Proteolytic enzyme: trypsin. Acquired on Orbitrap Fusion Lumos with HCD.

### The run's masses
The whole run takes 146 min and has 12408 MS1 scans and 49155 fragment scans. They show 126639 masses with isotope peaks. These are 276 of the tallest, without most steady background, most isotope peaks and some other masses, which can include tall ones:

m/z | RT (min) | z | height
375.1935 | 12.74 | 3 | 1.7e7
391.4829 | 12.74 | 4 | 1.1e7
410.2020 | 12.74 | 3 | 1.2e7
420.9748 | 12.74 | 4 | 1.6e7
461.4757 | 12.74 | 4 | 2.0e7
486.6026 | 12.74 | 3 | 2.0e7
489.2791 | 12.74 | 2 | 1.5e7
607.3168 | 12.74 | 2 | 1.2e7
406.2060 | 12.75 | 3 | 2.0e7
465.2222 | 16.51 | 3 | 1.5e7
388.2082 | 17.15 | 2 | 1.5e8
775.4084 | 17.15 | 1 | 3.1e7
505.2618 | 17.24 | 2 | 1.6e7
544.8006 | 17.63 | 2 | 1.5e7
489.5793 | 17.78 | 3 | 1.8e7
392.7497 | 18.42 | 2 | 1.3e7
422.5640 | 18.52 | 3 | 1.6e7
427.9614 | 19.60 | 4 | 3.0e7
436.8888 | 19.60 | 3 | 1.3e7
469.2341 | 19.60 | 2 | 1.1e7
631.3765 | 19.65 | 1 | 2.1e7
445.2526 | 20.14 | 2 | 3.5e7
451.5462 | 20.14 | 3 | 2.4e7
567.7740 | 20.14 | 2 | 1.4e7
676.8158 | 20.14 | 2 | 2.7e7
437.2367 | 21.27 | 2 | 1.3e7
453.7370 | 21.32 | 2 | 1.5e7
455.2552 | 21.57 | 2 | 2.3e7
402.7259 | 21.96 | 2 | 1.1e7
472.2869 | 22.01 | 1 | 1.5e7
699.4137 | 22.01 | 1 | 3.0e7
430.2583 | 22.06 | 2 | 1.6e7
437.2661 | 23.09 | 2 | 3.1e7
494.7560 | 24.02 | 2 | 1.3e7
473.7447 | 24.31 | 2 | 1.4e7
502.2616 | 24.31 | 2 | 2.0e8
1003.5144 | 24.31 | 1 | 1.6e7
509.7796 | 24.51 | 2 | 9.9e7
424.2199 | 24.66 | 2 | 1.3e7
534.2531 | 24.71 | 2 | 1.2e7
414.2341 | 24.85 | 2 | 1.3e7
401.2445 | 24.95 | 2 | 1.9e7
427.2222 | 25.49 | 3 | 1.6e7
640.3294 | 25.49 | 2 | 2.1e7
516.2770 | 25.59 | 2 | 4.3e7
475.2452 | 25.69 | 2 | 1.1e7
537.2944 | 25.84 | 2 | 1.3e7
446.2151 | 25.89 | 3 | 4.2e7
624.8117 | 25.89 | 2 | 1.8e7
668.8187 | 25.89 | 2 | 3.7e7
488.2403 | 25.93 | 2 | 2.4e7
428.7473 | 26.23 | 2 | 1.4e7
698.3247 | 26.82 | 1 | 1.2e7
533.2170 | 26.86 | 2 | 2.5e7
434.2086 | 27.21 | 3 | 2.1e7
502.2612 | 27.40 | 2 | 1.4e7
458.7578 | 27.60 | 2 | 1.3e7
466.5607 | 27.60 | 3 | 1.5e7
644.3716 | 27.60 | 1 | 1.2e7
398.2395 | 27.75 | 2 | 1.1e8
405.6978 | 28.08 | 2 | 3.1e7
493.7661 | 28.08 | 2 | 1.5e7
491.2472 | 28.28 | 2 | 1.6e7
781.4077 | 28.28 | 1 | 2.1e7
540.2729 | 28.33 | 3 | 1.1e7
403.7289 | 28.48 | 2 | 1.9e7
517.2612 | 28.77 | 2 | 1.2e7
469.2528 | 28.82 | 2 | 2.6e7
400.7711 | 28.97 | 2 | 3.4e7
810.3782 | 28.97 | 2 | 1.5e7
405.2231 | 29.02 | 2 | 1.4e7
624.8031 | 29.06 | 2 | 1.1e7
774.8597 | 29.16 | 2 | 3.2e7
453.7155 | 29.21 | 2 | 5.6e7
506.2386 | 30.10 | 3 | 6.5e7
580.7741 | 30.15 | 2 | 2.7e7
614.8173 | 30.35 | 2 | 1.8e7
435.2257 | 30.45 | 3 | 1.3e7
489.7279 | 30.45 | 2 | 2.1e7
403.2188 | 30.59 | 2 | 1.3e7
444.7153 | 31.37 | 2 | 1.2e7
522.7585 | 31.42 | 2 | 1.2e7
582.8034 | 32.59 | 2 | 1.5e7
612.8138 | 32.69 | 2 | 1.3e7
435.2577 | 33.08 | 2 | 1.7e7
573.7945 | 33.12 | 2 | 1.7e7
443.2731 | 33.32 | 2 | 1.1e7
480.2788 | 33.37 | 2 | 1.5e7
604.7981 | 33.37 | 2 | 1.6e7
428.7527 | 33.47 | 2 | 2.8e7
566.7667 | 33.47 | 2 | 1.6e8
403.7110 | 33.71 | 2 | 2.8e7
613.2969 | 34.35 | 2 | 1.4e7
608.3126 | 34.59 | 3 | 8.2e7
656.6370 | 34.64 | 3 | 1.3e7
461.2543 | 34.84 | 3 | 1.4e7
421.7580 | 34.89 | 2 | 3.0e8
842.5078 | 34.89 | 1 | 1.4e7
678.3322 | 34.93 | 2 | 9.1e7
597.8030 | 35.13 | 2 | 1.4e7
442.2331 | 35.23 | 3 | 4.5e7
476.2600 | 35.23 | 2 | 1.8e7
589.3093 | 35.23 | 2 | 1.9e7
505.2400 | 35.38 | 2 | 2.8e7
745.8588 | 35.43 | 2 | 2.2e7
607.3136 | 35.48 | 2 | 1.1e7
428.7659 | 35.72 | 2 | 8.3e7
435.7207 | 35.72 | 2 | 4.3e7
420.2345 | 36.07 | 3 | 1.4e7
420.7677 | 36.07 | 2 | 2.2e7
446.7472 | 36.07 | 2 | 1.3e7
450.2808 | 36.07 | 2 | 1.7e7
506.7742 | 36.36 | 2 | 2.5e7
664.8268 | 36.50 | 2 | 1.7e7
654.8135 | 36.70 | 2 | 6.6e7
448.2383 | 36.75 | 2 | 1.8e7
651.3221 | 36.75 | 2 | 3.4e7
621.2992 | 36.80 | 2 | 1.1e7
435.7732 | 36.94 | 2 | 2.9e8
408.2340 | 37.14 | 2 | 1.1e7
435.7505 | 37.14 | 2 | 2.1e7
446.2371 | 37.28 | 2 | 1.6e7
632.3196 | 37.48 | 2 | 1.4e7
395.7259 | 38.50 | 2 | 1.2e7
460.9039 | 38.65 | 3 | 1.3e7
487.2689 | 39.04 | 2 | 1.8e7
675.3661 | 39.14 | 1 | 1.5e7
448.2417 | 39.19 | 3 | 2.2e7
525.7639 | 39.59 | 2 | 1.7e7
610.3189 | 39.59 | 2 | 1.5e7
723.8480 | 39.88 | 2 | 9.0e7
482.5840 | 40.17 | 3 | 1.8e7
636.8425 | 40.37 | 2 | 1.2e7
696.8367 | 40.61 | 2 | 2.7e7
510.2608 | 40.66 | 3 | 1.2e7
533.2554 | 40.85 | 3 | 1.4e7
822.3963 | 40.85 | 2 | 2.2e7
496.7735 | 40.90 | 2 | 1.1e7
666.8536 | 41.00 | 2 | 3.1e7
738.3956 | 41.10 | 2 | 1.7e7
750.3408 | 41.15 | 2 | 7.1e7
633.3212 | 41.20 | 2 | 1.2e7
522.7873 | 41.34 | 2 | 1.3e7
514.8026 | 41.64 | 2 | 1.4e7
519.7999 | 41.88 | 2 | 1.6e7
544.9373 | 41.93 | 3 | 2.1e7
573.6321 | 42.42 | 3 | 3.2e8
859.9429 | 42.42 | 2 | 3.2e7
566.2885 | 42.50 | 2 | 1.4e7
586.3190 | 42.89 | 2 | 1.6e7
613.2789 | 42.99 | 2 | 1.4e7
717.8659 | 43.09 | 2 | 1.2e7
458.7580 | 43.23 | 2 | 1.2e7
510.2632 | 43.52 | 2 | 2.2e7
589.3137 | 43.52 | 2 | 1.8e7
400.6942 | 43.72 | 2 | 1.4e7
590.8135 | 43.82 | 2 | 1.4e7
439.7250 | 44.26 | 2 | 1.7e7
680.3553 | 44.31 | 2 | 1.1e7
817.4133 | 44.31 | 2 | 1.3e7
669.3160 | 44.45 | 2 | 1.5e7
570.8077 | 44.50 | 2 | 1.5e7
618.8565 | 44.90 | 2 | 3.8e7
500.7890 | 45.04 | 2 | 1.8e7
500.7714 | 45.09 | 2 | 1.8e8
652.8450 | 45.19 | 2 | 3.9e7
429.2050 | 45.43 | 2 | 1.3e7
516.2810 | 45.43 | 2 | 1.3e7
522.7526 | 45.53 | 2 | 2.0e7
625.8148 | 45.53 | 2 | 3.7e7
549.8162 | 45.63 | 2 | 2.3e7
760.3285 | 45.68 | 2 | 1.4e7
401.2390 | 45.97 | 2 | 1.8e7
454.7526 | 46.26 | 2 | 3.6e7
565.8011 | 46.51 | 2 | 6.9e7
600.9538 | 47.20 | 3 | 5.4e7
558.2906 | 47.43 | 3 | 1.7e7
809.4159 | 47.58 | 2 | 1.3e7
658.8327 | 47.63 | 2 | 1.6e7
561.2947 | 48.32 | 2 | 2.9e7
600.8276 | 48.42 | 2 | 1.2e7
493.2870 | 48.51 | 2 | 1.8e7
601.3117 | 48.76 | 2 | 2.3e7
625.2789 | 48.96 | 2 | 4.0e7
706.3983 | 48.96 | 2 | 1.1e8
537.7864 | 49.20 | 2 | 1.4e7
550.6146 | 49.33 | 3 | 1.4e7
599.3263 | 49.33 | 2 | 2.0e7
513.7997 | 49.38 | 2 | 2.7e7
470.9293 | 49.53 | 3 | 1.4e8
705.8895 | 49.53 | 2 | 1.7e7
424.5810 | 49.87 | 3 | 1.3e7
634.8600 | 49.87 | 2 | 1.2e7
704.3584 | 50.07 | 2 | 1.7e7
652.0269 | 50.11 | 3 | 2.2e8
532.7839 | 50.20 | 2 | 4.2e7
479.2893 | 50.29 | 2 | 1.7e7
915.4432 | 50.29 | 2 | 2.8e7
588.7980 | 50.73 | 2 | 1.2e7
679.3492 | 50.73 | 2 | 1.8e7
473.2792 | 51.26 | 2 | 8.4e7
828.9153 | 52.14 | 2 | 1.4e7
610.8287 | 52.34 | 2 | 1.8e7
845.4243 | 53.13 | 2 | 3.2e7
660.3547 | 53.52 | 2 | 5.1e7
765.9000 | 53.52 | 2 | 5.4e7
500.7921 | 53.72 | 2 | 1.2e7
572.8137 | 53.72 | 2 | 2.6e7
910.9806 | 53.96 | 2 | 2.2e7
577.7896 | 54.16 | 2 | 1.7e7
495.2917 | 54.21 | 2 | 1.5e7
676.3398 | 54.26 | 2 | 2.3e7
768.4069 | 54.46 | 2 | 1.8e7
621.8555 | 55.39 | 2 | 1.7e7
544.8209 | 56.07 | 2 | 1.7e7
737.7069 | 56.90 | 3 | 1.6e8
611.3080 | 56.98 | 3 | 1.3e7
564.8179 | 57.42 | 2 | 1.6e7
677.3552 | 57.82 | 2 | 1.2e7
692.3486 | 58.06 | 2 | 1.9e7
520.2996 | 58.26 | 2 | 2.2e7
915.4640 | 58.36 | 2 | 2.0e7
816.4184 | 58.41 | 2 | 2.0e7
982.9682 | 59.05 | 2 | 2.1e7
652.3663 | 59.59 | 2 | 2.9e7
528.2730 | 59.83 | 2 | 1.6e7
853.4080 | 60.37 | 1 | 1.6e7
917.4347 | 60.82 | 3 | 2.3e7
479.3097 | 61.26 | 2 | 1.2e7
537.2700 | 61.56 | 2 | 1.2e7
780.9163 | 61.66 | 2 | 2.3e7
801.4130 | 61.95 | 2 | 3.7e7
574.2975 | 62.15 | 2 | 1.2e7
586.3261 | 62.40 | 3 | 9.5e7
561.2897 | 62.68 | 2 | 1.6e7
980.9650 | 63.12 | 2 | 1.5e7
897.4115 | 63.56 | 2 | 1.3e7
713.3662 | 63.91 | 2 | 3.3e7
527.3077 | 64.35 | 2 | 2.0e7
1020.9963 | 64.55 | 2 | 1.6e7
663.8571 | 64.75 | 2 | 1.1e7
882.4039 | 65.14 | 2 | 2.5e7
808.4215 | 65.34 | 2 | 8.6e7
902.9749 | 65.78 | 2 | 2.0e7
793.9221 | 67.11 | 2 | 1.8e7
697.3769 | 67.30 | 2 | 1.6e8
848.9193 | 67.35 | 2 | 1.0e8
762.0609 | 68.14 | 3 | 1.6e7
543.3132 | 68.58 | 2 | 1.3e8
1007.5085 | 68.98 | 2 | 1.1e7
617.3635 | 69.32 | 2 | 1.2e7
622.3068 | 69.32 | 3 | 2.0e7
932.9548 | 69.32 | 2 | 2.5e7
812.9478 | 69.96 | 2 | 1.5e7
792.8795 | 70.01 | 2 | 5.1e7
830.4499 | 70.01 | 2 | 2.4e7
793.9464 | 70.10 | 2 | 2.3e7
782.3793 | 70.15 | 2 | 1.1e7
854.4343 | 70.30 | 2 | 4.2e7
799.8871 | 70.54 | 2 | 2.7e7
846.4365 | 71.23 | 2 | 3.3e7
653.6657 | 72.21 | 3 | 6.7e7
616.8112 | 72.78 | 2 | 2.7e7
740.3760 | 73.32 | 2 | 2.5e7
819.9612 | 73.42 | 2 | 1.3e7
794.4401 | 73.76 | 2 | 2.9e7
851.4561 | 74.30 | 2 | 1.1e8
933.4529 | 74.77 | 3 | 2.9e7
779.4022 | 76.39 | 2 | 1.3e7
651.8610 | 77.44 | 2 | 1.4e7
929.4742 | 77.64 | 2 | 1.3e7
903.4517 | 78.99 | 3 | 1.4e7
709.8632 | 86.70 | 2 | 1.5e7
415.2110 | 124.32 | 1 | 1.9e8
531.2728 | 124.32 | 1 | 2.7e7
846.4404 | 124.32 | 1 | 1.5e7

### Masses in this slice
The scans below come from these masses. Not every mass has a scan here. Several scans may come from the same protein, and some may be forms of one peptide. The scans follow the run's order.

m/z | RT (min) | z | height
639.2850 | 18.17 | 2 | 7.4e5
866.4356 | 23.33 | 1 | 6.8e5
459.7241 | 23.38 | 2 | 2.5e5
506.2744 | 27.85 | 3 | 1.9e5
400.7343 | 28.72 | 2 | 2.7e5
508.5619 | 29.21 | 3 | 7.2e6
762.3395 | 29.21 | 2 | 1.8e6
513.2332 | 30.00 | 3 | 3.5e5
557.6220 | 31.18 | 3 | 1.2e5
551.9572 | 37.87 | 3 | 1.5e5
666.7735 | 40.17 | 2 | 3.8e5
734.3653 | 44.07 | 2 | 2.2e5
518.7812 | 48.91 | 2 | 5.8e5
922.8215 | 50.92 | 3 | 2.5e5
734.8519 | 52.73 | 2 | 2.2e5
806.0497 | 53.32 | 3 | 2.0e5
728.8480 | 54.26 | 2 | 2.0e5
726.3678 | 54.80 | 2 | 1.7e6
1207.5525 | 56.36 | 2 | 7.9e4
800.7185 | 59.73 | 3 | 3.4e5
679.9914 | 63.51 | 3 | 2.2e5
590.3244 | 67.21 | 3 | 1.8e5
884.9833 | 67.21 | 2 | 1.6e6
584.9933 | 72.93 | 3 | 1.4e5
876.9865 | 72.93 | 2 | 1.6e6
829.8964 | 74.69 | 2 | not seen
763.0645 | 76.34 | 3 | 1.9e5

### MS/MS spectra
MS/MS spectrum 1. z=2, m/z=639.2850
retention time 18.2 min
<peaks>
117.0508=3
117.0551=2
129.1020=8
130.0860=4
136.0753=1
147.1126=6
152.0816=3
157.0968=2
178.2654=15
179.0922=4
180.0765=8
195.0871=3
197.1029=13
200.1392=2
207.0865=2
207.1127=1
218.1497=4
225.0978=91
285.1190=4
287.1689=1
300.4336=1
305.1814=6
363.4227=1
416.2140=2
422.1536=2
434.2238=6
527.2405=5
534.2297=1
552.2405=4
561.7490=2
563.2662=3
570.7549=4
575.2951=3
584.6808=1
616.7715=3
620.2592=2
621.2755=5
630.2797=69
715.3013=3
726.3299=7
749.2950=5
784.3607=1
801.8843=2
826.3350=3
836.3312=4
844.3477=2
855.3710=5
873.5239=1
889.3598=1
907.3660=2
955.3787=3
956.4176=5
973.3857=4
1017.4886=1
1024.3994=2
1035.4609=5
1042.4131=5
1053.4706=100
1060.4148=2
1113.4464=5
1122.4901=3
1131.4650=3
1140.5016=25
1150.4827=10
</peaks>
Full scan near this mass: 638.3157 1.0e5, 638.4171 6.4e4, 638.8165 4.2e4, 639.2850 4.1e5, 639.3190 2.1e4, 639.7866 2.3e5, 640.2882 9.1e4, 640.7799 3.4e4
Peak labels: y1 +K (147.1126), y2 +A (218.1497), y3 +S (305.1814), y4 +E (434.2238), y5 +E (563.2662), y6 +Y (726.3299), y7 +E (855.3710), y8 +T (956.4176), y9 +P (1053.4706), y9++ (527.2405), y10 +S (1140.5016), y10++ (570.7549), b2 +HS (225.0978), b5 +PTE (552.2405), b6 +Y (715.3013), b7 +E (844.3477), b8 +E (973.3857), b9 +S (1060.4148), b10 +A (1131.4650), y1-H2O (129.1020), y1-NH3 (130.0860), y2-H2O (200.1392), y3-H2O (287.1689), y4-H2O (416.2140), y9-H2O (1035.4609), y10-H2O (1122.4901), y10-H2O++ (561.7490), b2-H2O (207.0865), b5-H2O (534.2297), b7-H2O (826.3350), b8-H2O (955.3787), b9-H2O (1042.4131), b10-H2O (1113.4464), a2 (197.1029), precursor-H2O++ (630.2797), internal-EYE (422.1536), internal-PTEYE (620.2592), internal-PTEYEE (749.2950), immonium Y (136.0753)
Best candidate: HSPTEYEESAK, probability 0.99

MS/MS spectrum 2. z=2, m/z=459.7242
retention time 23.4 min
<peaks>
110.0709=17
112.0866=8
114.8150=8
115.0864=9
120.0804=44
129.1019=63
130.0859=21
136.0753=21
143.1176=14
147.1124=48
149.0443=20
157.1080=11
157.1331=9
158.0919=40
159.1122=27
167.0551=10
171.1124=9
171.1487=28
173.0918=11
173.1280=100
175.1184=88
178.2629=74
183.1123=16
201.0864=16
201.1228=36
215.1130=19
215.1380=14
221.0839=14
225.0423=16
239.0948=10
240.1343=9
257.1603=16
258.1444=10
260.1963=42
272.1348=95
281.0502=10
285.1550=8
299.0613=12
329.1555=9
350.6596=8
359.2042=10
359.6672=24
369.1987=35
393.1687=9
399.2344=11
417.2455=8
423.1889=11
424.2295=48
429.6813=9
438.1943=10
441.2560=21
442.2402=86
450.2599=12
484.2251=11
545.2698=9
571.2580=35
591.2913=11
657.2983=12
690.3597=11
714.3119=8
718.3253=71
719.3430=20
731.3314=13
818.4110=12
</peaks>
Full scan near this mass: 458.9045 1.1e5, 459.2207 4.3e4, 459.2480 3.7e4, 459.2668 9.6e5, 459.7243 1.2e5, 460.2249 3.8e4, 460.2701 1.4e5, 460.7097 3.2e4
Peak labels: y1 +R (175.1184), y3 +HG (369.1987), y4 +D (484.2251), y5 +S (571.2580), y6 +F (718.3253), y6++ (359.6672), b2 +SL (201.1228), y1-H2O (157.1080), y1-NH3 (158.0919), y2-NH3 (215.1130), y6-H2O++ (350.6596), b2-H2O (183.1123), a2 (173.1280), immonium H (110.0709), immonium R-NH3 (112.0866), immonium F (120.0804)
Best candidate: SLFSDHGR, probability 0.99

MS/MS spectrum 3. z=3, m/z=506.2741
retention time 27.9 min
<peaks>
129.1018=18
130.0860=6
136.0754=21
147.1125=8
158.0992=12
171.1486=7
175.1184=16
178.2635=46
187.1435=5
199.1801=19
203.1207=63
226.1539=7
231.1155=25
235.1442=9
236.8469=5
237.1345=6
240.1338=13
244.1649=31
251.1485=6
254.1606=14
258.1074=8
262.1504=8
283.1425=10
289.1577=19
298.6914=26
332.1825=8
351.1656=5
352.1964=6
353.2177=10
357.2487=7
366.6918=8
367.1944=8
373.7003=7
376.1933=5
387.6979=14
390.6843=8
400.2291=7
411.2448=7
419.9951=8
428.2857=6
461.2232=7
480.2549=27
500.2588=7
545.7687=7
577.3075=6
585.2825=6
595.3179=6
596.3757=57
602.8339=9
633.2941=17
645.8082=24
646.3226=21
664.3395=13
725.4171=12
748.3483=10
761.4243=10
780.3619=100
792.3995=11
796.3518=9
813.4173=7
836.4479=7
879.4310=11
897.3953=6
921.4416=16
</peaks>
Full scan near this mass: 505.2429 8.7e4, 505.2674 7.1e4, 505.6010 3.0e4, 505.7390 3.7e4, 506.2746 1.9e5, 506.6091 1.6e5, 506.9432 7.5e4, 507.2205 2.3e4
Peak labels: y1 +K (147.1125), y2 +P (244.1649), y3 +L (357.2487), y4 +A (428.2857), y6 +PA (596.3757), y6++ (298.6914), y7 +E (725.4171), b2 +PR (254.1606), b4 +PE (480.2549), b5 +P (577.3075), b5++ (289.1577), b6 +S (664.3395), b7 +Q (792.3995), b8 +E (921.4416), b8++ (461.2232), y1-H2O (129.1018), y1-NH3 (130.0860), y2-H2O (226.1539), y8-NH3 (836.4479), b2-NH3 (237.1345), b6-H2O (646.3226), b7-H2O++ (387.6979), internal-PAA (240.1338), internal-PAAL (353.2177)
Best candidate: PRPEPSQEPAALPK, probability 0.99

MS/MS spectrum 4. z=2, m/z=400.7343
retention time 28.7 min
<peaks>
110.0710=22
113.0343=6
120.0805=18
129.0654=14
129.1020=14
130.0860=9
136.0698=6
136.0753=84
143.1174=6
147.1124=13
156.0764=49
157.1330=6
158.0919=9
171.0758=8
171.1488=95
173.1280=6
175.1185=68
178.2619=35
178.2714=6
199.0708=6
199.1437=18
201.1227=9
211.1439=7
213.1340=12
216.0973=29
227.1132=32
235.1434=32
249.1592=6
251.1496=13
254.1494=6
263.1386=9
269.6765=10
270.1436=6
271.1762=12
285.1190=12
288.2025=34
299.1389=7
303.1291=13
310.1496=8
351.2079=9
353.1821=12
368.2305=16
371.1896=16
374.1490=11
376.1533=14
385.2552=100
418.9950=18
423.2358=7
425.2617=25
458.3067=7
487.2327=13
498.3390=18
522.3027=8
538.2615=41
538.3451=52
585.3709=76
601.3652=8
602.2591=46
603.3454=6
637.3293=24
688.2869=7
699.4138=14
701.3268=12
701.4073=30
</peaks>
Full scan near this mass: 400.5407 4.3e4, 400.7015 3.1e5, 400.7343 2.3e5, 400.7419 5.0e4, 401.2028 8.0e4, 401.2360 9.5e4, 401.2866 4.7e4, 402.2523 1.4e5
Peak labels: y1 +R (175.1185), y2 +L (288.2025), y3 +P (385.2552), y4 +L (498.3390), y5 +S (585.3709), y6 +N (699.4138), b2 +TN (216.0973), b3 +S (303.1291), y1-NH3 (158.0919), y2-NH3 (271.1762), y3-NH3 (368.2305), b2-NH3 (199.0708), b3-H2O (285.1190)
Best candidate: TNSLPLR, probability 0.99

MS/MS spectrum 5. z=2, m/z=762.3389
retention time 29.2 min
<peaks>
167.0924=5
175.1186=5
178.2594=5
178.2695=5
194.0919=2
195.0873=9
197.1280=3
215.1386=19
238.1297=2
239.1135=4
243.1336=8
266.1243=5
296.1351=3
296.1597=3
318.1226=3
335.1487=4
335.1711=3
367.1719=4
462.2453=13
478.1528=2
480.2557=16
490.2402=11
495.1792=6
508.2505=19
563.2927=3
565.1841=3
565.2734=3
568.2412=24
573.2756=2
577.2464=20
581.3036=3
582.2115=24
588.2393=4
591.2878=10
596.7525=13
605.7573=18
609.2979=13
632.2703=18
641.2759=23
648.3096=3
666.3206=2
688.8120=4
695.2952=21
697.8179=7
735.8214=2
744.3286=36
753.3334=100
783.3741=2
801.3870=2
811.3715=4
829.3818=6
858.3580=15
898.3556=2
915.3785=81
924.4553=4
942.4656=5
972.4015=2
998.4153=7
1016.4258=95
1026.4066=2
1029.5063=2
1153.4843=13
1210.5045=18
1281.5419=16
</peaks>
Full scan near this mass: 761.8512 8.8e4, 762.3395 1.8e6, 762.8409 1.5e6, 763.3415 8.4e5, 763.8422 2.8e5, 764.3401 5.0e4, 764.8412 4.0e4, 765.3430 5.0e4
Peak labels: y1 +R (175.1186), y2 +C[Carbamidomethyl] (335.1487), y3 +C[Carbamidomethyl] (495.1792), y4 +S (582.2115), y5 +L (695.2952), y6 +Y (858.3580), y7 +G (915.3785), y8 +T (1016.4258), y9 +H (1153.4843), y9++ (577.2464), y10 +G (1210.5045), y10++ (605.7573), y11 +A (1281.5419), y11++ (641.2759), y12++ +L (697.8179), b2 +EL (243.1336), b5 +AGH (508.2505), b6 +T (609.2979), b7 +G (666.3206), b8 +Y (829.3818), b9 +L (942.4656), b10 +S (1029.5063), y2-NH3 (318.1226), y3-NH3 (478.1528), y4-NH3 (565.1841), y7-NH3 (898.3556), y8-H2O (998.4153), y9-H2O++ (568.2412), y10-H2O++ (596.7525), y11-H2O++ (632.2703), y12-H2O++ (688.8120), b3-H2O (296.1597), b5-H2O (490.2402), b6-H2O (591.2878), b7-H2O (648.3096), b8-H2O (811.3715), b9-H2O (924.4553), a2 (215.1386), a5 (480.2557), a6 (581.3036), a8 (801.3870), precursor-H2O++ (753.3334), internal-GH-CO (167.0924), internal-GH (195.0873), internal-HT (239.1135), internal-AGH (266.1243), internal-GHT (296.1351), internal-AGHT (367.1719)
Best candidate: ELAGHTGYLSC[Carbamidomethyl]C[Carbamidomethyl]R, probability 0.99

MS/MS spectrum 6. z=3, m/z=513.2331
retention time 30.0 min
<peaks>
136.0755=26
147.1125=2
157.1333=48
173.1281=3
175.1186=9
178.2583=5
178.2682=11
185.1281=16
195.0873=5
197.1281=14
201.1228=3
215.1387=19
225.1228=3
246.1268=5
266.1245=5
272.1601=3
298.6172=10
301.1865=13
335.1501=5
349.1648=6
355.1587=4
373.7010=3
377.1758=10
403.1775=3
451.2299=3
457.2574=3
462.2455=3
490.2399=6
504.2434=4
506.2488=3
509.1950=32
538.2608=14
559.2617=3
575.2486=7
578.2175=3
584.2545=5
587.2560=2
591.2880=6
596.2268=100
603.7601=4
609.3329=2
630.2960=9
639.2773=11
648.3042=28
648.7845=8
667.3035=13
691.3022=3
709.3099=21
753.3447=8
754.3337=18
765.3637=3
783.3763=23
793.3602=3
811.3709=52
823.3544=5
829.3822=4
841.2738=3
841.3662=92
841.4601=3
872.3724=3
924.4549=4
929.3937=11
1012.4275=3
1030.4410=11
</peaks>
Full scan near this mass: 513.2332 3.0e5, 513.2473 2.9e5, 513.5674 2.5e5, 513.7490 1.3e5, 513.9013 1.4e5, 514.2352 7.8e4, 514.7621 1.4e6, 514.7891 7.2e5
Against scan 5, the neutral mass is about 14.01 Da heavier. The peaks in common include scan 5's b8 and y1. Shifted by that mass: scan 5's y2 to 349.1648, y3 to 509.1950, y4 to 596.2268, y5 to 709.3099, y6 to 872.3724.
Peak labels: y1 +R (175.1186), y2 +C[Propionamide] (349.1648), y3 +C[Carbamidomethyl] (509.1950), y4 +S (596.2268), y4++ (298.6172), y5 +L (709.3099), y5++ (355.1587), y6 +Y (872.3724), y7 +G (929.3937), y8 +T (1030.4410), y9++ +H (584.2545), b8 (829.3822), y4-H2O (578.2175), y5-H2O (691.3022), y8-H2O (1012.4275), y9-H2O++ (575.2486), y10-H2O++ (603.7601), y11-H2O++ (639.2773), b2-H2O (225.1228), b5-H2O (490.2399), b6-H2O (591.2880), b7-H2O (648.3042), b8-H2O (811.3709), b9-H2O (924.4549), b10-H2O++ (506.2488), a2 (215.1387), internal-LA-CO (157.1333), internal-LS-CO (173.1281), internal-LA (185.1281), internal-GH (195.0873), internal-LS (201.1228), internal-AGH (266.1245), immonium Y (136.0755)
Best candidate: ELAGHTGYLSC[Carbamidomethyl]C[Propionamide]R, probability 0.90

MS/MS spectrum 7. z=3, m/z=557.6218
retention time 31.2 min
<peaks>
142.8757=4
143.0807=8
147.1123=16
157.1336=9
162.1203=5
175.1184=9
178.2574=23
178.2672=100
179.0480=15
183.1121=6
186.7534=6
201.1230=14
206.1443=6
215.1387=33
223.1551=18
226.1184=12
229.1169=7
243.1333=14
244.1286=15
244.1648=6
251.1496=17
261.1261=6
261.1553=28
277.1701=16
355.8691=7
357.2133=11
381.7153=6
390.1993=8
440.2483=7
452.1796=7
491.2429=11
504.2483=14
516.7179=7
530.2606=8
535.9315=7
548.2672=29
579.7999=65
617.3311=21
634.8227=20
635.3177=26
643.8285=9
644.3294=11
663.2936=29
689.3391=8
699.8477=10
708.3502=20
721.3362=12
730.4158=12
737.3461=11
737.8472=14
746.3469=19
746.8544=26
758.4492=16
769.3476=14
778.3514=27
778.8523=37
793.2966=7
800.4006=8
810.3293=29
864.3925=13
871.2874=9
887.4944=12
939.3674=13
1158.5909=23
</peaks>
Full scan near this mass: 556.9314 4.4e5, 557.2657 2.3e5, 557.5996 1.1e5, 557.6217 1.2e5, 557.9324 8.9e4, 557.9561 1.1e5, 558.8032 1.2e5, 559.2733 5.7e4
Peak labels: nothing assigned
Best candidate: none found
Seems to contain ions of: IDKLM[Oxidation]IEM[Oxidation]DGTENK, 3+, precursor 556.93. Ions: y1 (147.1123), b2 (229.1169), y2 (261.1553), b3 (357.2133), y3 (390.1993), y4 (491.2429), y5 (548.2672), b5 (617.3311), y6 (663.2936), b6 (730.4158), y7 (810.3293), y8 (939.3674)

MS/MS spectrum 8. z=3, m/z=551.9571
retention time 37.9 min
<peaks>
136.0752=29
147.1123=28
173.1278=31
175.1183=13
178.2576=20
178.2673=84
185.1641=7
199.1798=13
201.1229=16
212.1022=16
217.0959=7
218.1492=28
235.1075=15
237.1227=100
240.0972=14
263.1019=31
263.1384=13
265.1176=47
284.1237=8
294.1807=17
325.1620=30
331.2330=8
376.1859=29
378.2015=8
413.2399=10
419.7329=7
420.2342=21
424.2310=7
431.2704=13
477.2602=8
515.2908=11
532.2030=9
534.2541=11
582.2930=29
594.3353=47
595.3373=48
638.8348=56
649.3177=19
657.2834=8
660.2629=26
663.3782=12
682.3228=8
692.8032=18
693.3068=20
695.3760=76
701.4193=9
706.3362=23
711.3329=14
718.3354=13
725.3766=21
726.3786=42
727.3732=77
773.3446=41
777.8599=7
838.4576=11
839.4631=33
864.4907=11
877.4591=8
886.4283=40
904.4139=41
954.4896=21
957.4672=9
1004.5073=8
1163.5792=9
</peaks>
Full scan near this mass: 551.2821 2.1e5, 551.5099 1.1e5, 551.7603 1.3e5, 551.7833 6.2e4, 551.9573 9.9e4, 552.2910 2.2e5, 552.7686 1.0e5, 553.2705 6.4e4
Peak labels: y1 +K (147.1123), y4 +DRP (515.2908), y6 +PD (727.3732), y10 (1163.5792), y10++ (582.2930), y11++ +I (638.8348), y12++ +I (695.3760), b2 +TY (265.1176), b3 +I (378.2015), a2 (237.1227), internal-IIGE (413.2399), immonium Y (136.0752)
Best candidate: TYIIGELHPDDRPK, probability 0.90

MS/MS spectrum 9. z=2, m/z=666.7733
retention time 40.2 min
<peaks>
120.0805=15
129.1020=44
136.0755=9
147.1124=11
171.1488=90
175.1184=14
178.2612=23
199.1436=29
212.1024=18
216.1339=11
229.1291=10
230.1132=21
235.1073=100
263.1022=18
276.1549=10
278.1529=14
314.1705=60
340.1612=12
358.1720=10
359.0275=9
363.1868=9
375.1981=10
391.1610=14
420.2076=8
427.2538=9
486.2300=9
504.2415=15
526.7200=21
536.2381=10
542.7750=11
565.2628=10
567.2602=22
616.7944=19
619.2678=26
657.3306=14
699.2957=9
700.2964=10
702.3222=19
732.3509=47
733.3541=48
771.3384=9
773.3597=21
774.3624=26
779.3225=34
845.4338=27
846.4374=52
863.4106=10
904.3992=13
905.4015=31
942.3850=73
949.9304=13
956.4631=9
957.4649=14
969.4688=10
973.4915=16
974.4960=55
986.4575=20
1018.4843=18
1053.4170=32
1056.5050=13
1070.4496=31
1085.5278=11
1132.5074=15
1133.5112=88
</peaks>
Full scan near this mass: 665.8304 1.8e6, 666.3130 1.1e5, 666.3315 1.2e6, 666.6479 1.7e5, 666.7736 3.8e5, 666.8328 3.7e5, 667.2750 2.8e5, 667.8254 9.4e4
Peak labels: y1 +K (147.1124), y2 +M (278.1529), y4 +EE (536.2381), y6 +NE (779.3225), y7 +Y (942.3850), y8 +Q (1070.4496), b2 +DF (263.1022), b3 +Q (391.1610), y1-H2O (129.1020), y8-NH3 (1053.4170), y8-H2O++ (526.7200), a2 (235.1073), immonium F (120.0805), immonium Y (136.0755)
Best candidate: DFQYNEEEMK, probability 0.99

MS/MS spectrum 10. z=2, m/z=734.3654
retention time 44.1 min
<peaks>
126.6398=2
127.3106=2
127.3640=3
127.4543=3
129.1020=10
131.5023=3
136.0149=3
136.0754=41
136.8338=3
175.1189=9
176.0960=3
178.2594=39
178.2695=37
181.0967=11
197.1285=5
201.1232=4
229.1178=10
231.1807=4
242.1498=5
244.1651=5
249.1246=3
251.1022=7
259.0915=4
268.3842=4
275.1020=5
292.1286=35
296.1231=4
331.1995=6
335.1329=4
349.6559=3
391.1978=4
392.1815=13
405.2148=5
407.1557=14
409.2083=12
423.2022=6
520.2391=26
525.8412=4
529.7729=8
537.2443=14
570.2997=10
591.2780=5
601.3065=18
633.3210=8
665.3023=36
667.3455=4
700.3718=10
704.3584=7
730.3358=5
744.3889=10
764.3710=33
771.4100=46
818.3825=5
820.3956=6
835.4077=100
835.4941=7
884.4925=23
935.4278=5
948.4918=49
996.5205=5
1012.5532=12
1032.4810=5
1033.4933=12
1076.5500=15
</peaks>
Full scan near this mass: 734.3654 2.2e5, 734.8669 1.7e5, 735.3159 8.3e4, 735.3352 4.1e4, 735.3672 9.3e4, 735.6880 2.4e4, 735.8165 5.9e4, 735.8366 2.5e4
Peak labels: y1 +R (175.1189), y3 +M[Oxidation]T (423.2022), y4 +N (537.2443), y5 +Q (665.3023), y6 +V (764.3710), y7 +A (835.4077), y8 +I (948.4918), y9 +Q (1076.5500), b2 +LD (229.1178), b3 +Y (392.1815), b4 +Q (520.2391), b5 +I (633.3210), b6 +A (704.3584), y5-CH4SO (601.3065), y6-CH4SO (700.3718), y7-CH4SO (771.4100), y7-NH3 (818.3825), y8-CH4SO (884.4925), y9-CH4SO (1012.5532), y9-H2O++ (529.7729), a2 (201.1232), internal-QI (242.1498), internal-YQ (292.1286), internal-YQI (405.2148), internal-DYQ (407.1557), immonium Y (136.0754)
Best candidate: LDYQIAVQNM[Oxidation]TR, probability 0.75

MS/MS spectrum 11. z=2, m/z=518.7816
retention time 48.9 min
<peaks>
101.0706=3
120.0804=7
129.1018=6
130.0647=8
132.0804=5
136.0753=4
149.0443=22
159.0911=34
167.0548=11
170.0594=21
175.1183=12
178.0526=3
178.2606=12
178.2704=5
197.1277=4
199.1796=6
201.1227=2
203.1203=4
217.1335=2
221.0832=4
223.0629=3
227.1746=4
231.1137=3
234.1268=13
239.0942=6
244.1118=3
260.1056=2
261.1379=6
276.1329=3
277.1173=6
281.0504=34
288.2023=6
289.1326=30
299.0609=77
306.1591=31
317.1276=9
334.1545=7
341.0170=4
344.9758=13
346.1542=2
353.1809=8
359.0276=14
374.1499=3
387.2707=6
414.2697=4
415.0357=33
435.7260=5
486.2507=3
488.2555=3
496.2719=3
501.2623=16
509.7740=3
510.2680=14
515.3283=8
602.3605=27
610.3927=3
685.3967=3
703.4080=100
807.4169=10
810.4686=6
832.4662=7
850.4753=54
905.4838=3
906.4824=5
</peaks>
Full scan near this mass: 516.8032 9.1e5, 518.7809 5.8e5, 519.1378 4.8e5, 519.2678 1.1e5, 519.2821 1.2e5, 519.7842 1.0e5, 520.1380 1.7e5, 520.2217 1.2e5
Peak labels: y1 +R (175.1183), y2 +I (288.2023), y3 +V (387.2707), y4 +Q (515.3283), y5 +S (602.3605), y6 +T (703.4080), y7 +F (850.4753), b2 +WF (334.1545), y6-H2O (685.3967), y7-H2O (832.4662), a2 (306.1591), precursor-H2O++ (509.7740), precursor-NH3++ (510.2680), immonium Q (101.0706), immonium F (120.0804), immonium W (159.0911)
Best candidate: WFTSQVIR, probability 0.99

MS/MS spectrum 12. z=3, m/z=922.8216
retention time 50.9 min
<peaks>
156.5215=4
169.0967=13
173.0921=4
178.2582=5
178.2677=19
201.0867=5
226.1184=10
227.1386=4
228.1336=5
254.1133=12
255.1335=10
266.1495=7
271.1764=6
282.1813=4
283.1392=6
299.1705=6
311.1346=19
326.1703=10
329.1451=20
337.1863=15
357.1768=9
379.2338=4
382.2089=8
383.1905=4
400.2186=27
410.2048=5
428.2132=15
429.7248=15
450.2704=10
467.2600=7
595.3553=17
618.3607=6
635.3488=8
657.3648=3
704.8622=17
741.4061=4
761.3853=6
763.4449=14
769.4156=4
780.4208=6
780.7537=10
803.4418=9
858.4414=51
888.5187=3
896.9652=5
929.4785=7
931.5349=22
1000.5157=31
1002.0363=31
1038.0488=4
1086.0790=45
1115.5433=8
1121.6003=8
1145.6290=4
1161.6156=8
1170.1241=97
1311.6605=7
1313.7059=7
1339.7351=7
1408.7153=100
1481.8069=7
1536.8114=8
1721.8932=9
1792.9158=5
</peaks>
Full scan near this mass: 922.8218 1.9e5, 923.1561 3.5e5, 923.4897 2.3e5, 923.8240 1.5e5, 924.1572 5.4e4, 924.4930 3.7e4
Peak labels: y9 (761.3853), y10 +P (858.4414), y10++ (429.7248), y11 +A (929.4785), y12 +A (1000.5157), y13 +D (1115.5433), y15 +PV (1311.6605), y16 +P (1408.7153), y16++ (704.8622), y17 +K (1536.8114), y19 +GQ (1721.8932), y20 +A (1792.9158), y20++ (896.9652), y22++ +PL (1002.0363), y24++ +PA (1086.0790), y25++ +A (1121.6003), y26++ +P (1170.1241), b2 +EA (201.0867), b4 +AG (329.1451), b5 +V (428.2132), y26-NH3++ (1161.6156), b3-H2O (254.1133), b4-H2O (311.1346), b5-H2O (410.2048), a2 (173.0921), a5 (400.2186), internal-PA (169.0967), internal-APG (226.1184), internal-AGV (228.1336), internal-PAP (266.1495), internal-APL (282.1813), internal-APGG (283.1392), internal-AAGV (299.1705), internal-PAPA (337.1863), internal-VDAA (357.1768), internal-PAPL (379.2338), internal-PVDA (383.1905), internal-PAPLA (450.2704), internal-PLAGQ (467.2600), internal-PLAGQK (595.3553)
Best candidate: EAAGVPAPAPLAGQKPPVDAAPGGGSGALSR, probability 0.99

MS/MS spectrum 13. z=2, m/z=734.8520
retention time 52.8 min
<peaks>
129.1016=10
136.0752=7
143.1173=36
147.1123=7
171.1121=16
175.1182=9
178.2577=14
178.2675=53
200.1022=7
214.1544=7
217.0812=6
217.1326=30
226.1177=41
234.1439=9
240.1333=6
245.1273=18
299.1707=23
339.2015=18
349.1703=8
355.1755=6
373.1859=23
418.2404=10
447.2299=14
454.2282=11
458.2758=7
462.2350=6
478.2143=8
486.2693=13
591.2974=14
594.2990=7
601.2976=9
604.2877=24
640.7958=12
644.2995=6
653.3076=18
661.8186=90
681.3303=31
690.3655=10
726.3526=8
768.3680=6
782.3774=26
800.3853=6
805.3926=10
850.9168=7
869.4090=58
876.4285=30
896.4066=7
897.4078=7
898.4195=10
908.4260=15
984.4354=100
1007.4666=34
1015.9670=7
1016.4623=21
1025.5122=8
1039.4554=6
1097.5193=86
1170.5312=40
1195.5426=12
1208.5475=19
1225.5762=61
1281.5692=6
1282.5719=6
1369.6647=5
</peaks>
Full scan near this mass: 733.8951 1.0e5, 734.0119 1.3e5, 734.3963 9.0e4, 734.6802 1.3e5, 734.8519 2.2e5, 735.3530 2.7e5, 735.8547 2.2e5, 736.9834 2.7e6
Peak labels: y1 +K (147.1123), y2 +S (234.1439), y3 +D (349.1703), y4 +E (478.2143), y5 +L (591.2974), y6 +V (690.3655), y7 +D (805.3926), y8 +A (876.4285), y9 +M (1007.4666), y10 +Y (1170.5312), b2 +VA (171.1121), b3 +Q (299.1707), b4 +Y (462.2350), y1-H2O (129.1016), y11-NH3 (1281.5692), y11-H2O++ (640.7958), a2 (143.1173), immonium Y (136.0752), y11-NH3 isotope (1282.5719)
Best candidate: VAQYMADVLEDSK, probability 0.99

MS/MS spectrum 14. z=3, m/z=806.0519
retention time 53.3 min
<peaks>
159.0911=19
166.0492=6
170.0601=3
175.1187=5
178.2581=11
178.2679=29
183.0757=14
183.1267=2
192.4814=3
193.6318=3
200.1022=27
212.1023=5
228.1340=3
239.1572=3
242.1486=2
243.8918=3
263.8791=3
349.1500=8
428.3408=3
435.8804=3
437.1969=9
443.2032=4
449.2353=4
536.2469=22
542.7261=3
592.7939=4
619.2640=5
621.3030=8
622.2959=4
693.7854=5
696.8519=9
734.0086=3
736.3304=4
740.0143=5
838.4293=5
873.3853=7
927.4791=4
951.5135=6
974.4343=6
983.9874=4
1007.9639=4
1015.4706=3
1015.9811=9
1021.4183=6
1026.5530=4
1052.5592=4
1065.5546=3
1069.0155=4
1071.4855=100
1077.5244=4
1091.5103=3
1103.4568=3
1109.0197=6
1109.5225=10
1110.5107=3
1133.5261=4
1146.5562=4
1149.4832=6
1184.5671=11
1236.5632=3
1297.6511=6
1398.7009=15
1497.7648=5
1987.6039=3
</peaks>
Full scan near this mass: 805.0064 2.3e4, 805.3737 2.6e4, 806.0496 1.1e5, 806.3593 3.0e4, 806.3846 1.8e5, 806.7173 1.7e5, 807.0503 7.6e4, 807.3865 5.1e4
Peak labels: y1 +R (175.1187), y5 (621.3030), y6 +D (736.3304), y7 +H (873.3853), y7++ (437.1969), y8 +T (974.4343), y9 +P (1071.4855), y9++ (536.2469), y10 +I (1184.5671), y10++ (592.7939), y11 +L (1297.6511), y12 +T (1398.7009), y13 +V (1497.7648), y18++ (1015.9811), y19++ +W (1109.0197), b2 +AQ (200.1022), b4 +WG (443.2032), y18-CH4SO++ (983.9874), b2-NH3 (183.0757), internal-QV (228.1340), immonium W (159.0911), y19++ isotope (1109.5225)
Best candidate: AQWGSNM[Oxidation]QVTLIPTHDSEVMR, probability 0.99

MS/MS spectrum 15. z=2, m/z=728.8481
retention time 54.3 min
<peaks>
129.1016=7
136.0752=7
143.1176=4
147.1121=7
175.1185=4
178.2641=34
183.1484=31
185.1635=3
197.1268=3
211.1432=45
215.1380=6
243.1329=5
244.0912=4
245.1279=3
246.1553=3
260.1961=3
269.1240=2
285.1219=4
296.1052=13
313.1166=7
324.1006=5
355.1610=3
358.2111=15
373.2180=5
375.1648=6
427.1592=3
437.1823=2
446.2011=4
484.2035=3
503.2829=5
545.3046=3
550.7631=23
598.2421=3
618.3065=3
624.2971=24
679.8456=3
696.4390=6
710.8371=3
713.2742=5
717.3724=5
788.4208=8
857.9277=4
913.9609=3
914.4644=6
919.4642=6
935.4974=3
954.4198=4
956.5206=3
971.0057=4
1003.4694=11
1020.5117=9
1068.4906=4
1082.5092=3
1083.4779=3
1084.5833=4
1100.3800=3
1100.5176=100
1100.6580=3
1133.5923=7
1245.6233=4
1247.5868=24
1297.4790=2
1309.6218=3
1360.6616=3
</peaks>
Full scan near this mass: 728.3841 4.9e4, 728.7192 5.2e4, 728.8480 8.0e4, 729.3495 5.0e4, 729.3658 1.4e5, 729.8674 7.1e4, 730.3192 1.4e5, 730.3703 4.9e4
Peak labels: y1 +R (175.1185), y2 +A (246.1553), y7 (788.4208), y8 +M (919.4642), y9 +T (1020.5117), y10 +L (1133.5923), b2 +C[Carbamidomethyl]Y (324.1006), b3 +L (437.1823), a2 (296.1052), immonium Y (136.0752)
Best candidate: C[Carbamidomethyl]YLTMTQALEAR, probability 0.90

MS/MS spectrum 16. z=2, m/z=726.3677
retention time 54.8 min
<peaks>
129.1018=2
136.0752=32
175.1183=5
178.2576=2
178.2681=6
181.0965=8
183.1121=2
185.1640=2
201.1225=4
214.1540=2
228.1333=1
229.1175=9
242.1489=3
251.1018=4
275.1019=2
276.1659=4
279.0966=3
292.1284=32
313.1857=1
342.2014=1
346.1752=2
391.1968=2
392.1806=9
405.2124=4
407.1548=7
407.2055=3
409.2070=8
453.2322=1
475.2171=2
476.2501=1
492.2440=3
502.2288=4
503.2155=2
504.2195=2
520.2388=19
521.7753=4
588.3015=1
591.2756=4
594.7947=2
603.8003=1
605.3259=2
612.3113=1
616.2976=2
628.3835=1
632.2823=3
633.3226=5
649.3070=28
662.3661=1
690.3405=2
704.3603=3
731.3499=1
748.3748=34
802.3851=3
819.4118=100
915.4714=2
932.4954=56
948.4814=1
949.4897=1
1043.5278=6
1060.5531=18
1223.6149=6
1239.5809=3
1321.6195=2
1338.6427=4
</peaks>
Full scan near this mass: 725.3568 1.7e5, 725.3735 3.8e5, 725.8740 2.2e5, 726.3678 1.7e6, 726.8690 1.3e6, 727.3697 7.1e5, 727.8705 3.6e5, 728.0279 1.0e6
Peak labels: y1 +R (175.1183), y2 +T (276.1659), y3 +M (407.2055), y5 +QN (649.3070), y6 +V (748.3748), y7 +A (819.4118), y8 +I (932.4954), y9 +Q (1060.5531), y10 +Y (1223.6149), y10++ (612.3113), y11 +D (1338.6427), b2 +LD (229.1175), b3 +Y (392.1806), b4 +Q (520.2388), b5 +I (633.3226), b6 +A (704.3603), y4-NH3 (504.2195), y5-NH3 (632.2823), y6-NH3 (731.3499), y7-NH3 (802.3851), y8-NH3 (915.4714), y9-NH3 (1043.5278), y9-H2O++ (521.7753), y10-NH3++ (603.8003), y11-NH3 (1321.6195), b4-H2O (502.2288), b4-NH3 (503.2155), b5-NH3 (616.2976), a2 (201.1225), a4 (492.2440), a5 (605.3259), internal-QI-CO (214.1540), internal-VQ (228.1333), internal-QI (242.1489), internal-DY-CO (251.1018), internal-DY (279.0966), internal-YQ (292.1284), internal-QIA (313.1857), internal-YQI (405.2124), internal-DYQ (407.1548), internal-YQIA (476.2501), immonium Y (136.0752)
Best candidate: LDYQIAVQNMTR, probability 0.75

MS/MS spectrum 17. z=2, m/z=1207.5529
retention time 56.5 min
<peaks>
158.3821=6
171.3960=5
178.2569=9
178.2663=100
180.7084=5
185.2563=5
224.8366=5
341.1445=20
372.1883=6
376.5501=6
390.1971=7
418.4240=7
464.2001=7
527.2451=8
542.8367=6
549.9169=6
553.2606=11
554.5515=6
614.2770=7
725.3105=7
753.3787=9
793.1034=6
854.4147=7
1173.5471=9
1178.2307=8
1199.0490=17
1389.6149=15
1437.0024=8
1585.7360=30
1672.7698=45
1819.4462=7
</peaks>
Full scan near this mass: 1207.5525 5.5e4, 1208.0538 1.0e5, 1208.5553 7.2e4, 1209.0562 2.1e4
Peak labels: y3 +QDK (390.1971), y4 +Y (553.2606), y6 +SL (753.3787), y10 (1173.5471), y12 +SE (1389.6149), y14 +PV (1585.7360), y15 +S (1672.7698), y3-H2O (372.1883), b7-NH3 (725.3105), precursor-NH3++ (1199.0490), internal-PDQ (341.1445), internal-PDQVS (527.2451)
Best candidate: QSSPDQVSPVSEMTSTSLYQDK, probability 0.90

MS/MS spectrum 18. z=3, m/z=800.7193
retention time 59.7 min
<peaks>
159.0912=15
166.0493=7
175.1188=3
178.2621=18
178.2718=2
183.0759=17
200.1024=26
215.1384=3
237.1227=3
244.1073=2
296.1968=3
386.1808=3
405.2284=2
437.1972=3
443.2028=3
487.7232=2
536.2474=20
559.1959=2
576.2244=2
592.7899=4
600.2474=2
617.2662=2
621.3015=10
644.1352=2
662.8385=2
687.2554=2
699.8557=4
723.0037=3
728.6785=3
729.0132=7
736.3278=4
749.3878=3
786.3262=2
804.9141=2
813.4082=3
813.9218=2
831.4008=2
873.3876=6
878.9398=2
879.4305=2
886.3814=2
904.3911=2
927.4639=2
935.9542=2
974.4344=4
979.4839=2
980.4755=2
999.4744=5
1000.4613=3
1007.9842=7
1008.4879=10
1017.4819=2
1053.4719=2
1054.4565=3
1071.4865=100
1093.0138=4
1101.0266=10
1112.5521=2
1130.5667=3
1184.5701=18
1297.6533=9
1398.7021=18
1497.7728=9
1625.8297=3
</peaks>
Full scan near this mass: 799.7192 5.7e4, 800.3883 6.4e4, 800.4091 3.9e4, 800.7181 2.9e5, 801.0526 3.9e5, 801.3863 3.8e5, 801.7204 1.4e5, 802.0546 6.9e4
Relative to scan 14, this peptide measures about 16.00 Da lighter. The peaks in common include scan 14's y8, y9, y9++, y10, y10++, y11, y12 and y13. Moved by the same mass, divided by the ion's charge: scan 14's y18++ to 1007.9842, y19++ to 1101.0266.
Peak labels: y1 +R (175.1188), y3 +VM (405.2284), y5 +SE (621.3015), y6 +D (736.3278), y7 +H (873.3876), y7++ (437.1972), y8 +T (974.4344), y8++ (487.7232), y9 +P (1071.4865), y9++ (536.2474), y10 +I (1184.5701), y10++ (592.7899), y11 +L (1297.6533), y12 +T (1398.7021), y12++ (699.8557), y13 +V (1497.7728), y13++ (749.3878), y14 +Q (1625.8297), y15++ +M (878.9398), y16++ +N (935.9542), y17++ +S (979.4839), y18++ +G (1007.9842), y19++ +W (1101.0266), b2 +AQ (200.1024), b3 +W (386.1808), b4 +G (443.2028), y9-H2O (1053.4719), y9-NH3 (1054.4565), y18-NH3++ (999.4744), b2-NH3 (183.0759), internal-TL (215.1384), internal-WG (244.1073), immonium W (159.0912), y18++ isotope (1008.4879)
Best candidate: AQWGSNMQVTLIPTHDSEVMR, probability 0.99

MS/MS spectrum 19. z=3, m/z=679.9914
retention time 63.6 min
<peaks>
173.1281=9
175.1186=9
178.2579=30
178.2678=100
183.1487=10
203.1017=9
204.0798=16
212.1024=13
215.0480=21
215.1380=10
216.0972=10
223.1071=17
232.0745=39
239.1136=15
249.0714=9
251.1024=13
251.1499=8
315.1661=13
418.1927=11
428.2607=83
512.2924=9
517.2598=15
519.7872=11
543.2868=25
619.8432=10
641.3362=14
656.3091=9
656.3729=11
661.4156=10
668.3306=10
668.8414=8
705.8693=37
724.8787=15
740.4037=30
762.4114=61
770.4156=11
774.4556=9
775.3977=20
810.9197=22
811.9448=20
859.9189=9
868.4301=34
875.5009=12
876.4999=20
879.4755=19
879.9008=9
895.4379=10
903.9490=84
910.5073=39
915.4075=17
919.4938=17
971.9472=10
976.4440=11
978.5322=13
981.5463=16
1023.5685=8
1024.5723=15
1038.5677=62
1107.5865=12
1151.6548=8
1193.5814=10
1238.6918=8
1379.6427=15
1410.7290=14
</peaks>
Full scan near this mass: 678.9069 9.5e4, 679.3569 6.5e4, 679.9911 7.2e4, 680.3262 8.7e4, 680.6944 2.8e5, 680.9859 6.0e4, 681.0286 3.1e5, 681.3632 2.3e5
Peak labels: nothing assigned
Best candidate: unidentified

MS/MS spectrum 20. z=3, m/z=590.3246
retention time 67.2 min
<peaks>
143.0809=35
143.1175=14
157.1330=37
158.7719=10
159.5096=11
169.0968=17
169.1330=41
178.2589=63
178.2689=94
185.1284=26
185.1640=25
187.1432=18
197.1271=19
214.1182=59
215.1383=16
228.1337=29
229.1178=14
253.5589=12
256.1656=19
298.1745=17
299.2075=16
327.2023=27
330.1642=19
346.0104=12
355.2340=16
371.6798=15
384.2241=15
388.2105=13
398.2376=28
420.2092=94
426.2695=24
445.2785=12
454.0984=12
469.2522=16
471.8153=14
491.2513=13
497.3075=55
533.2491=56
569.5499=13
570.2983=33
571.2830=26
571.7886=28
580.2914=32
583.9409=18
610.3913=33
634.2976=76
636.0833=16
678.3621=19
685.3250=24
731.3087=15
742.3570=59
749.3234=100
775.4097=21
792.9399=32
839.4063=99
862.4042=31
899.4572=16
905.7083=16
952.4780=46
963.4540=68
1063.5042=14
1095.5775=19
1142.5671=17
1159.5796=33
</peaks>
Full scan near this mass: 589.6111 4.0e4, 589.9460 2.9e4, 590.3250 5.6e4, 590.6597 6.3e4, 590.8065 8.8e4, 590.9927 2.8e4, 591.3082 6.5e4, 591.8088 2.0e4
Peak labels: y4 (533.2491), y5 +T (634.2976), y6 +D (749.3234), y7 +L (862.4042), y8 +T (963.4540), y10 +PV (1159.5796), y10++ (580.2914), b2 +AA (143.0809), b3 +A (214.1182), b4 +I (327.2023), b5 +A (398.2376), b6 +V (497.3075), b7 +L (610.3913), y4-CH4SO (469.2522), y5-CH4SO (570.2983), y6-CH4SO (685.3250), y6-H2O (731.3087), y8-CH4SO (899.4572), y10-CH4SO (1095.5775), y10-H2O++ (571.2830), a4 (299.2075), internal-AAI (256.1656), internal-PVT (298.1745), internal-TLD (330.1642), internal-AIAV (355.2340), y10-H2O++ isotope (571.7886)
Best candidate: AAAIAVLPVTLDTPM[Oxidation]NR, probability 0.99

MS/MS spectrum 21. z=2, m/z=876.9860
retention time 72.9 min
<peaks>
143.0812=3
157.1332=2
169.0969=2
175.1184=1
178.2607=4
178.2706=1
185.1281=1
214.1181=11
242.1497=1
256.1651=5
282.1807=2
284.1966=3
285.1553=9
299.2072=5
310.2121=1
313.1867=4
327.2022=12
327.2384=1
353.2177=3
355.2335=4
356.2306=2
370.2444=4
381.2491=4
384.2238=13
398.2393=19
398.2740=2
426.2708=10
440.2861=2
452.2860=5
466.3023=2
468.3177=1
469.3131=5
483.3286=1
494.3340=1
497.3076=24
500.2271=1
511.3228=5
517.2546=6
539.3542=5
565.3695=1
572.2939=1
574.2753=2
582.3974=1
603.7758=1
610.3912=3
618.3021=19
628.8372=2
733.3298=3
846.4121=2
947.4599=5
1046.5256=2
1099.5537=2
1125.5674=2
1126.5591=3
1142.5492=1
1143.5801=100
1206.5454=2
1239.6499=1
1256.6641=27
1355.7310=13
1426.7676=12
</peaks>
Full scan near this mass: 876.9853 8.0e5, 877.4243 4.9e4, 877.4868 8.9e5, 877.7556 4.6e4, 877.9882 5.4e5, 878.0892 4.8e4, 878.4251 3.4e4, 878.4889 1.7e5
Compared with scan 20, the neutral mass is about 15.99 Da lighter. Recurring here: scan 20's b2, b3, b4, b5, b6 and b7. Moved by the same mass: scan 20's y4 to 517.2546, y5 to 618.3021, y6 to 733.3298, y7 to 846.4121, y8 to 947.4599.
Peak labels: y1 +R (175.1184), y4 +PMN (517.2546), y5 +T (618.3021), y6 +D (733.3298), y7 +L (846.4121), y8 +T (947.4599), y9 +V (1046.5256), y10 +P (1143.5801), y10++ (572.2939), y11 +L (1256.6641), y11++ (628.8372), y12 +V (1355.7310), y13 +A (1426.7676), b2 +AA (143.0812), b3 +A (214.1181), b4 +I (327.2022), b5 +A (398.2393), b6 +V (497.3076), b7 +L (610.3912), y4-NH3 (500.2271), y10-H2O (1125.5674), y10-NH3 (1126.5591), a4 (299.2072), a5 (370.2444), a6 (469.3131), a7 (582.3974), internal-AI-CO (157.1332), internal-AI (185.1281), internal-AAI (256.1651), internal-IAV (284.1966), internal-VLP (310.2121), internal-AIAV (355.2335), internal-AVLP (381.2491)
Best candidate: AAAIAVLPVTLDTPMNR, probability 0.99

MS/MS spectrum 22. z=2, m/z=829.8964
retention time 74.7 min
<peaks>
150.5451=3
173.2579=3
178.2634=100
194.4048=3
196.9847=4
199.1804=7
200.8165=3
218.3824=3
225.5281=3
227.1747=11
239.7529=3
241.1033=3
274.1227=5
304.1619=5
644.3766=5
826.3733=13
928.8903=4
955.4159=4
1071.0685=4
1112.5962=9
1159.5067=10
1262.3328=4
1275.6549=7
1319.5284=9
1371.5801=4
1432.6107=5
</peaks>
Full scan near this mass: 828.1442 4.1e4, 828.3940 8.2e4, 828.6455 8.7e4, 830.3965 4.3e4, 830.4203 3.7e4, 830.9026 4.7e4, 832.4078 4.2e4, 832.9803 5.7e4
Peak labels: y2 +ER (304.1619), y6 (826.3733), y7 +E (955.4159), y9 +GF (1159.5067), y10 +C[Carbamidomethyl] (1319.5284), y11 +L (1432.6107), b2 +IL (227.1747), a2 (199.1804)
Best candidate: ILLC[Carbamidomethyl]GFEPFYDER, probability 0.99

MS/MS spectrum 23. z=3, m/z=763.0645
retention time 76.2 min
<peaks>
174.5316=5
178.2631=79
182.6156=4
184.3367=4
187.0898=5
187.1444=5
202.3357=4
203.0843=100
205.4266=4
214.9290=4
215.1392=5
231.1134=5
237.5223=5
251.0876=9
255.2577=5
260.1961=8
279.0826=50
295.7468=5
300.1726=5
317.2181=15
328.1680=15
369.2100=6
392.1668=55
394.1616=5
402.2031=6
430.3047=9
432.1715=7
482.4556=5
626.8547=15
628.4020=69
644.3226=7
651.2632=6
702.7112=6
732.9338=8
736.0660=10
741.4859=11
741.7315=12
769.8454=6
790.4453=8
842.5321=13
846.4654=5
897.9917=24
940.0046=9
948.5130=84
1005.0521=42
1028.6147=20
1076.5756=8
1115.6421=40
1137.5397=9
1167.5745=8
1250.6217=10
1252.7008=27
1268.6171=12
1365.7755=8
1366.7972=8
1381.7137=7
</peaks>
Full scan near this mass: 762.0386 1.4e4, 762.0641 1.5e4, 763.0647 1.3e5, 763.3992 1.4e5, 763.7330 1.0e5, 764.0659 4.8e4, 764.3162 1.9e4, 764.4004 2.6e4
Peak labels: y2 +LK (260.1961), y3 +G (317.2181), y4 +L (430.3047), y6 +PT (628.4020), y7 +I (741.4859), y8 +T (842.5321), y9 +W (1028.6147), y10 +S (1115.6421), y11 +H (1252.7008), y11++ (626.8547), y12 +L (1365.7755), y13++ +V (732.9338), y14++ +D (790.4453), y16++ +SQ (897.9917), y17++ +T (948.5130), y18++ +I (1005.0521), b2 +M[Oxidation]M (279.0826), b3 +I (392.1668), y17-NH3++ (940.0046), b3-CH4SO (328.1680), a2 (251.0876), precursor-CH4SO+++ (741.7315), internal-IT-CO (187.1444), internal-IT (215.1392), internal-PTLG (369.2100), internal-TSQD (432.1715)
Best candidate: M[Oxidation]MITSQDVLHSWTIPTLGLK, probability 0.55; MM[Oxidation]ITSQDVLHSWTIPTLGLK, probability 0.45

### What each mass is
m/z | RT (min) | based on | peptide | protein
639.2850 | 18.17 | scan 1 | HSPTEYEESAK | MAP1B
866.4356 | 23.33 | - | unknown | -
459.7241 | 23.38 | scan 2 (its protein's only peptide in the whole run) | SLFSDHGR | Histamine N-methyltransferase (A0A2I3LYC6) (rests on one peptide)
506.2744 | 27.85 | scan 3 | PRPEPSQEPAALPK | Protein bassoon (A0A096NDF4)
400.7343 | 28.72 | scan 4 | TNSLPLR | PLXNB1
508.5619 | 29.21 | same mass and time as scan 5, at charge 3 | ELAGHTGYLSC[Carbamidomethyl]C[Carbamidomethyl]R | GNB1
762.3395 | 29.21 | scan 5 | ELAGHTGYLSC[Carbamidomethyl]C[Carbamidomethyl]R | GNB1
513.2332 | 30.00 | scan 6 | ELAGHTGYLSC[Carbamidomethyl]C[Propionamide]R | GNB1
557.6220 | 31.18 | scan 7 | unknown | -
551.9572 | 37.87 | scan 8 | TYIIGELHPDDRPK | CYB5A
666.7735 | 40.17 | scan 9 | DFQYNEEEMK | ATP6V1C1
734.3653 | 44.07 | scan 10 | LDYQIAVQNM[Oxidation]TR (uncertain) | -
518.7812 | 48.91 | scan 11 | WFTSQVIR | DYNC1H1
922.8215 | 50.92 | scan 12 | EAAGVPAPAPLAGQKPPVDAAPGGGSGALSR | Protein bassoon (A0A096NDF4)
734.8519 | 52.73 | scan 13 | VAQYMADVLEDSK | ATP6V1C1
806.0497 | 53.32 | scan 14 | AQWGSNM[Oxidation]QVTLIPTHDSEVMR | MAP1B
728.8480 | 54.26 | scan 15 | C[Carbamidomethyl]YLTMTQALEAR | DYNC1H1
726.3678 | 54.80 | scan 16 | LDYQIAVQNMTR (uncertain) | -
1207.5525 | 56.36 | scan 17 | QSSPDQVSPVSEMTSTSLYQDK | MAP1B
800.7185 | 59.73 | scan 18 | AQWGSNMQVTLIPTHDSEVMR | MAP1B
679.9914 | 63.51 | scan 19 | unknown | -
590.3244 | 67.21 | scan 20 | AAAIAVLPVTLDTPM[Oxidation]NR | QDPR
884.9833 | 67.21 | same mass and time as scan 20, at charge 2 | AAAIAVLPVTLDTPM[Oxidation]NR | QDPR
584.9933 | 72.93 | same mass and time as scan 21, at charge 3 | AAAIAVLPVTLDTPMNR | QDPR
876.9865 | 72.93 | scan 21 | AAAIAVLPVTLDTPMNR | QDPR
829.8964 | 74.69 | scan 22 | ILLC[Carbamidomethyl]GFEPFYDER | CAMK4
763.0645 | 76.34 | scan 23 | M[Oxidation]MITSQDVLHSWTIPTLGLK (site uncertain) | MT-CO2

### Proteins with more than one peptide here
- Scans 1, 14, 17 and 18: 3 peptides of Microtubule associated protein 1B (MAP1B, A0A096NBM8, Papio anubis). These scans cover residues 1085-1095, 1552-1573 and 2526-2546 of its 2584 residues.
- Scans 3 and 12: 2 peptides of Protein bassoon (A0A096NDF4, Papio anubis). These scans cover residues 232-245 and 1674-1704 of its 2248 residues.
- Scans 9 and 13: 2 peptides of V-type proton ATPase subunit C (ATP6V1C1, A0A096N107, Papio anubis). These scans cover residues 72-84 and 250-259 of its 382 residues.
- Scans 11 and 15: 2 peptides of Cytoplasmic dynein 1 heavy chain 1 (DYNC1H1, A0A2I3M4W4, Papio anubis). These scans cover residues 1888-1899 and 3053-3060 of its 4646 residues.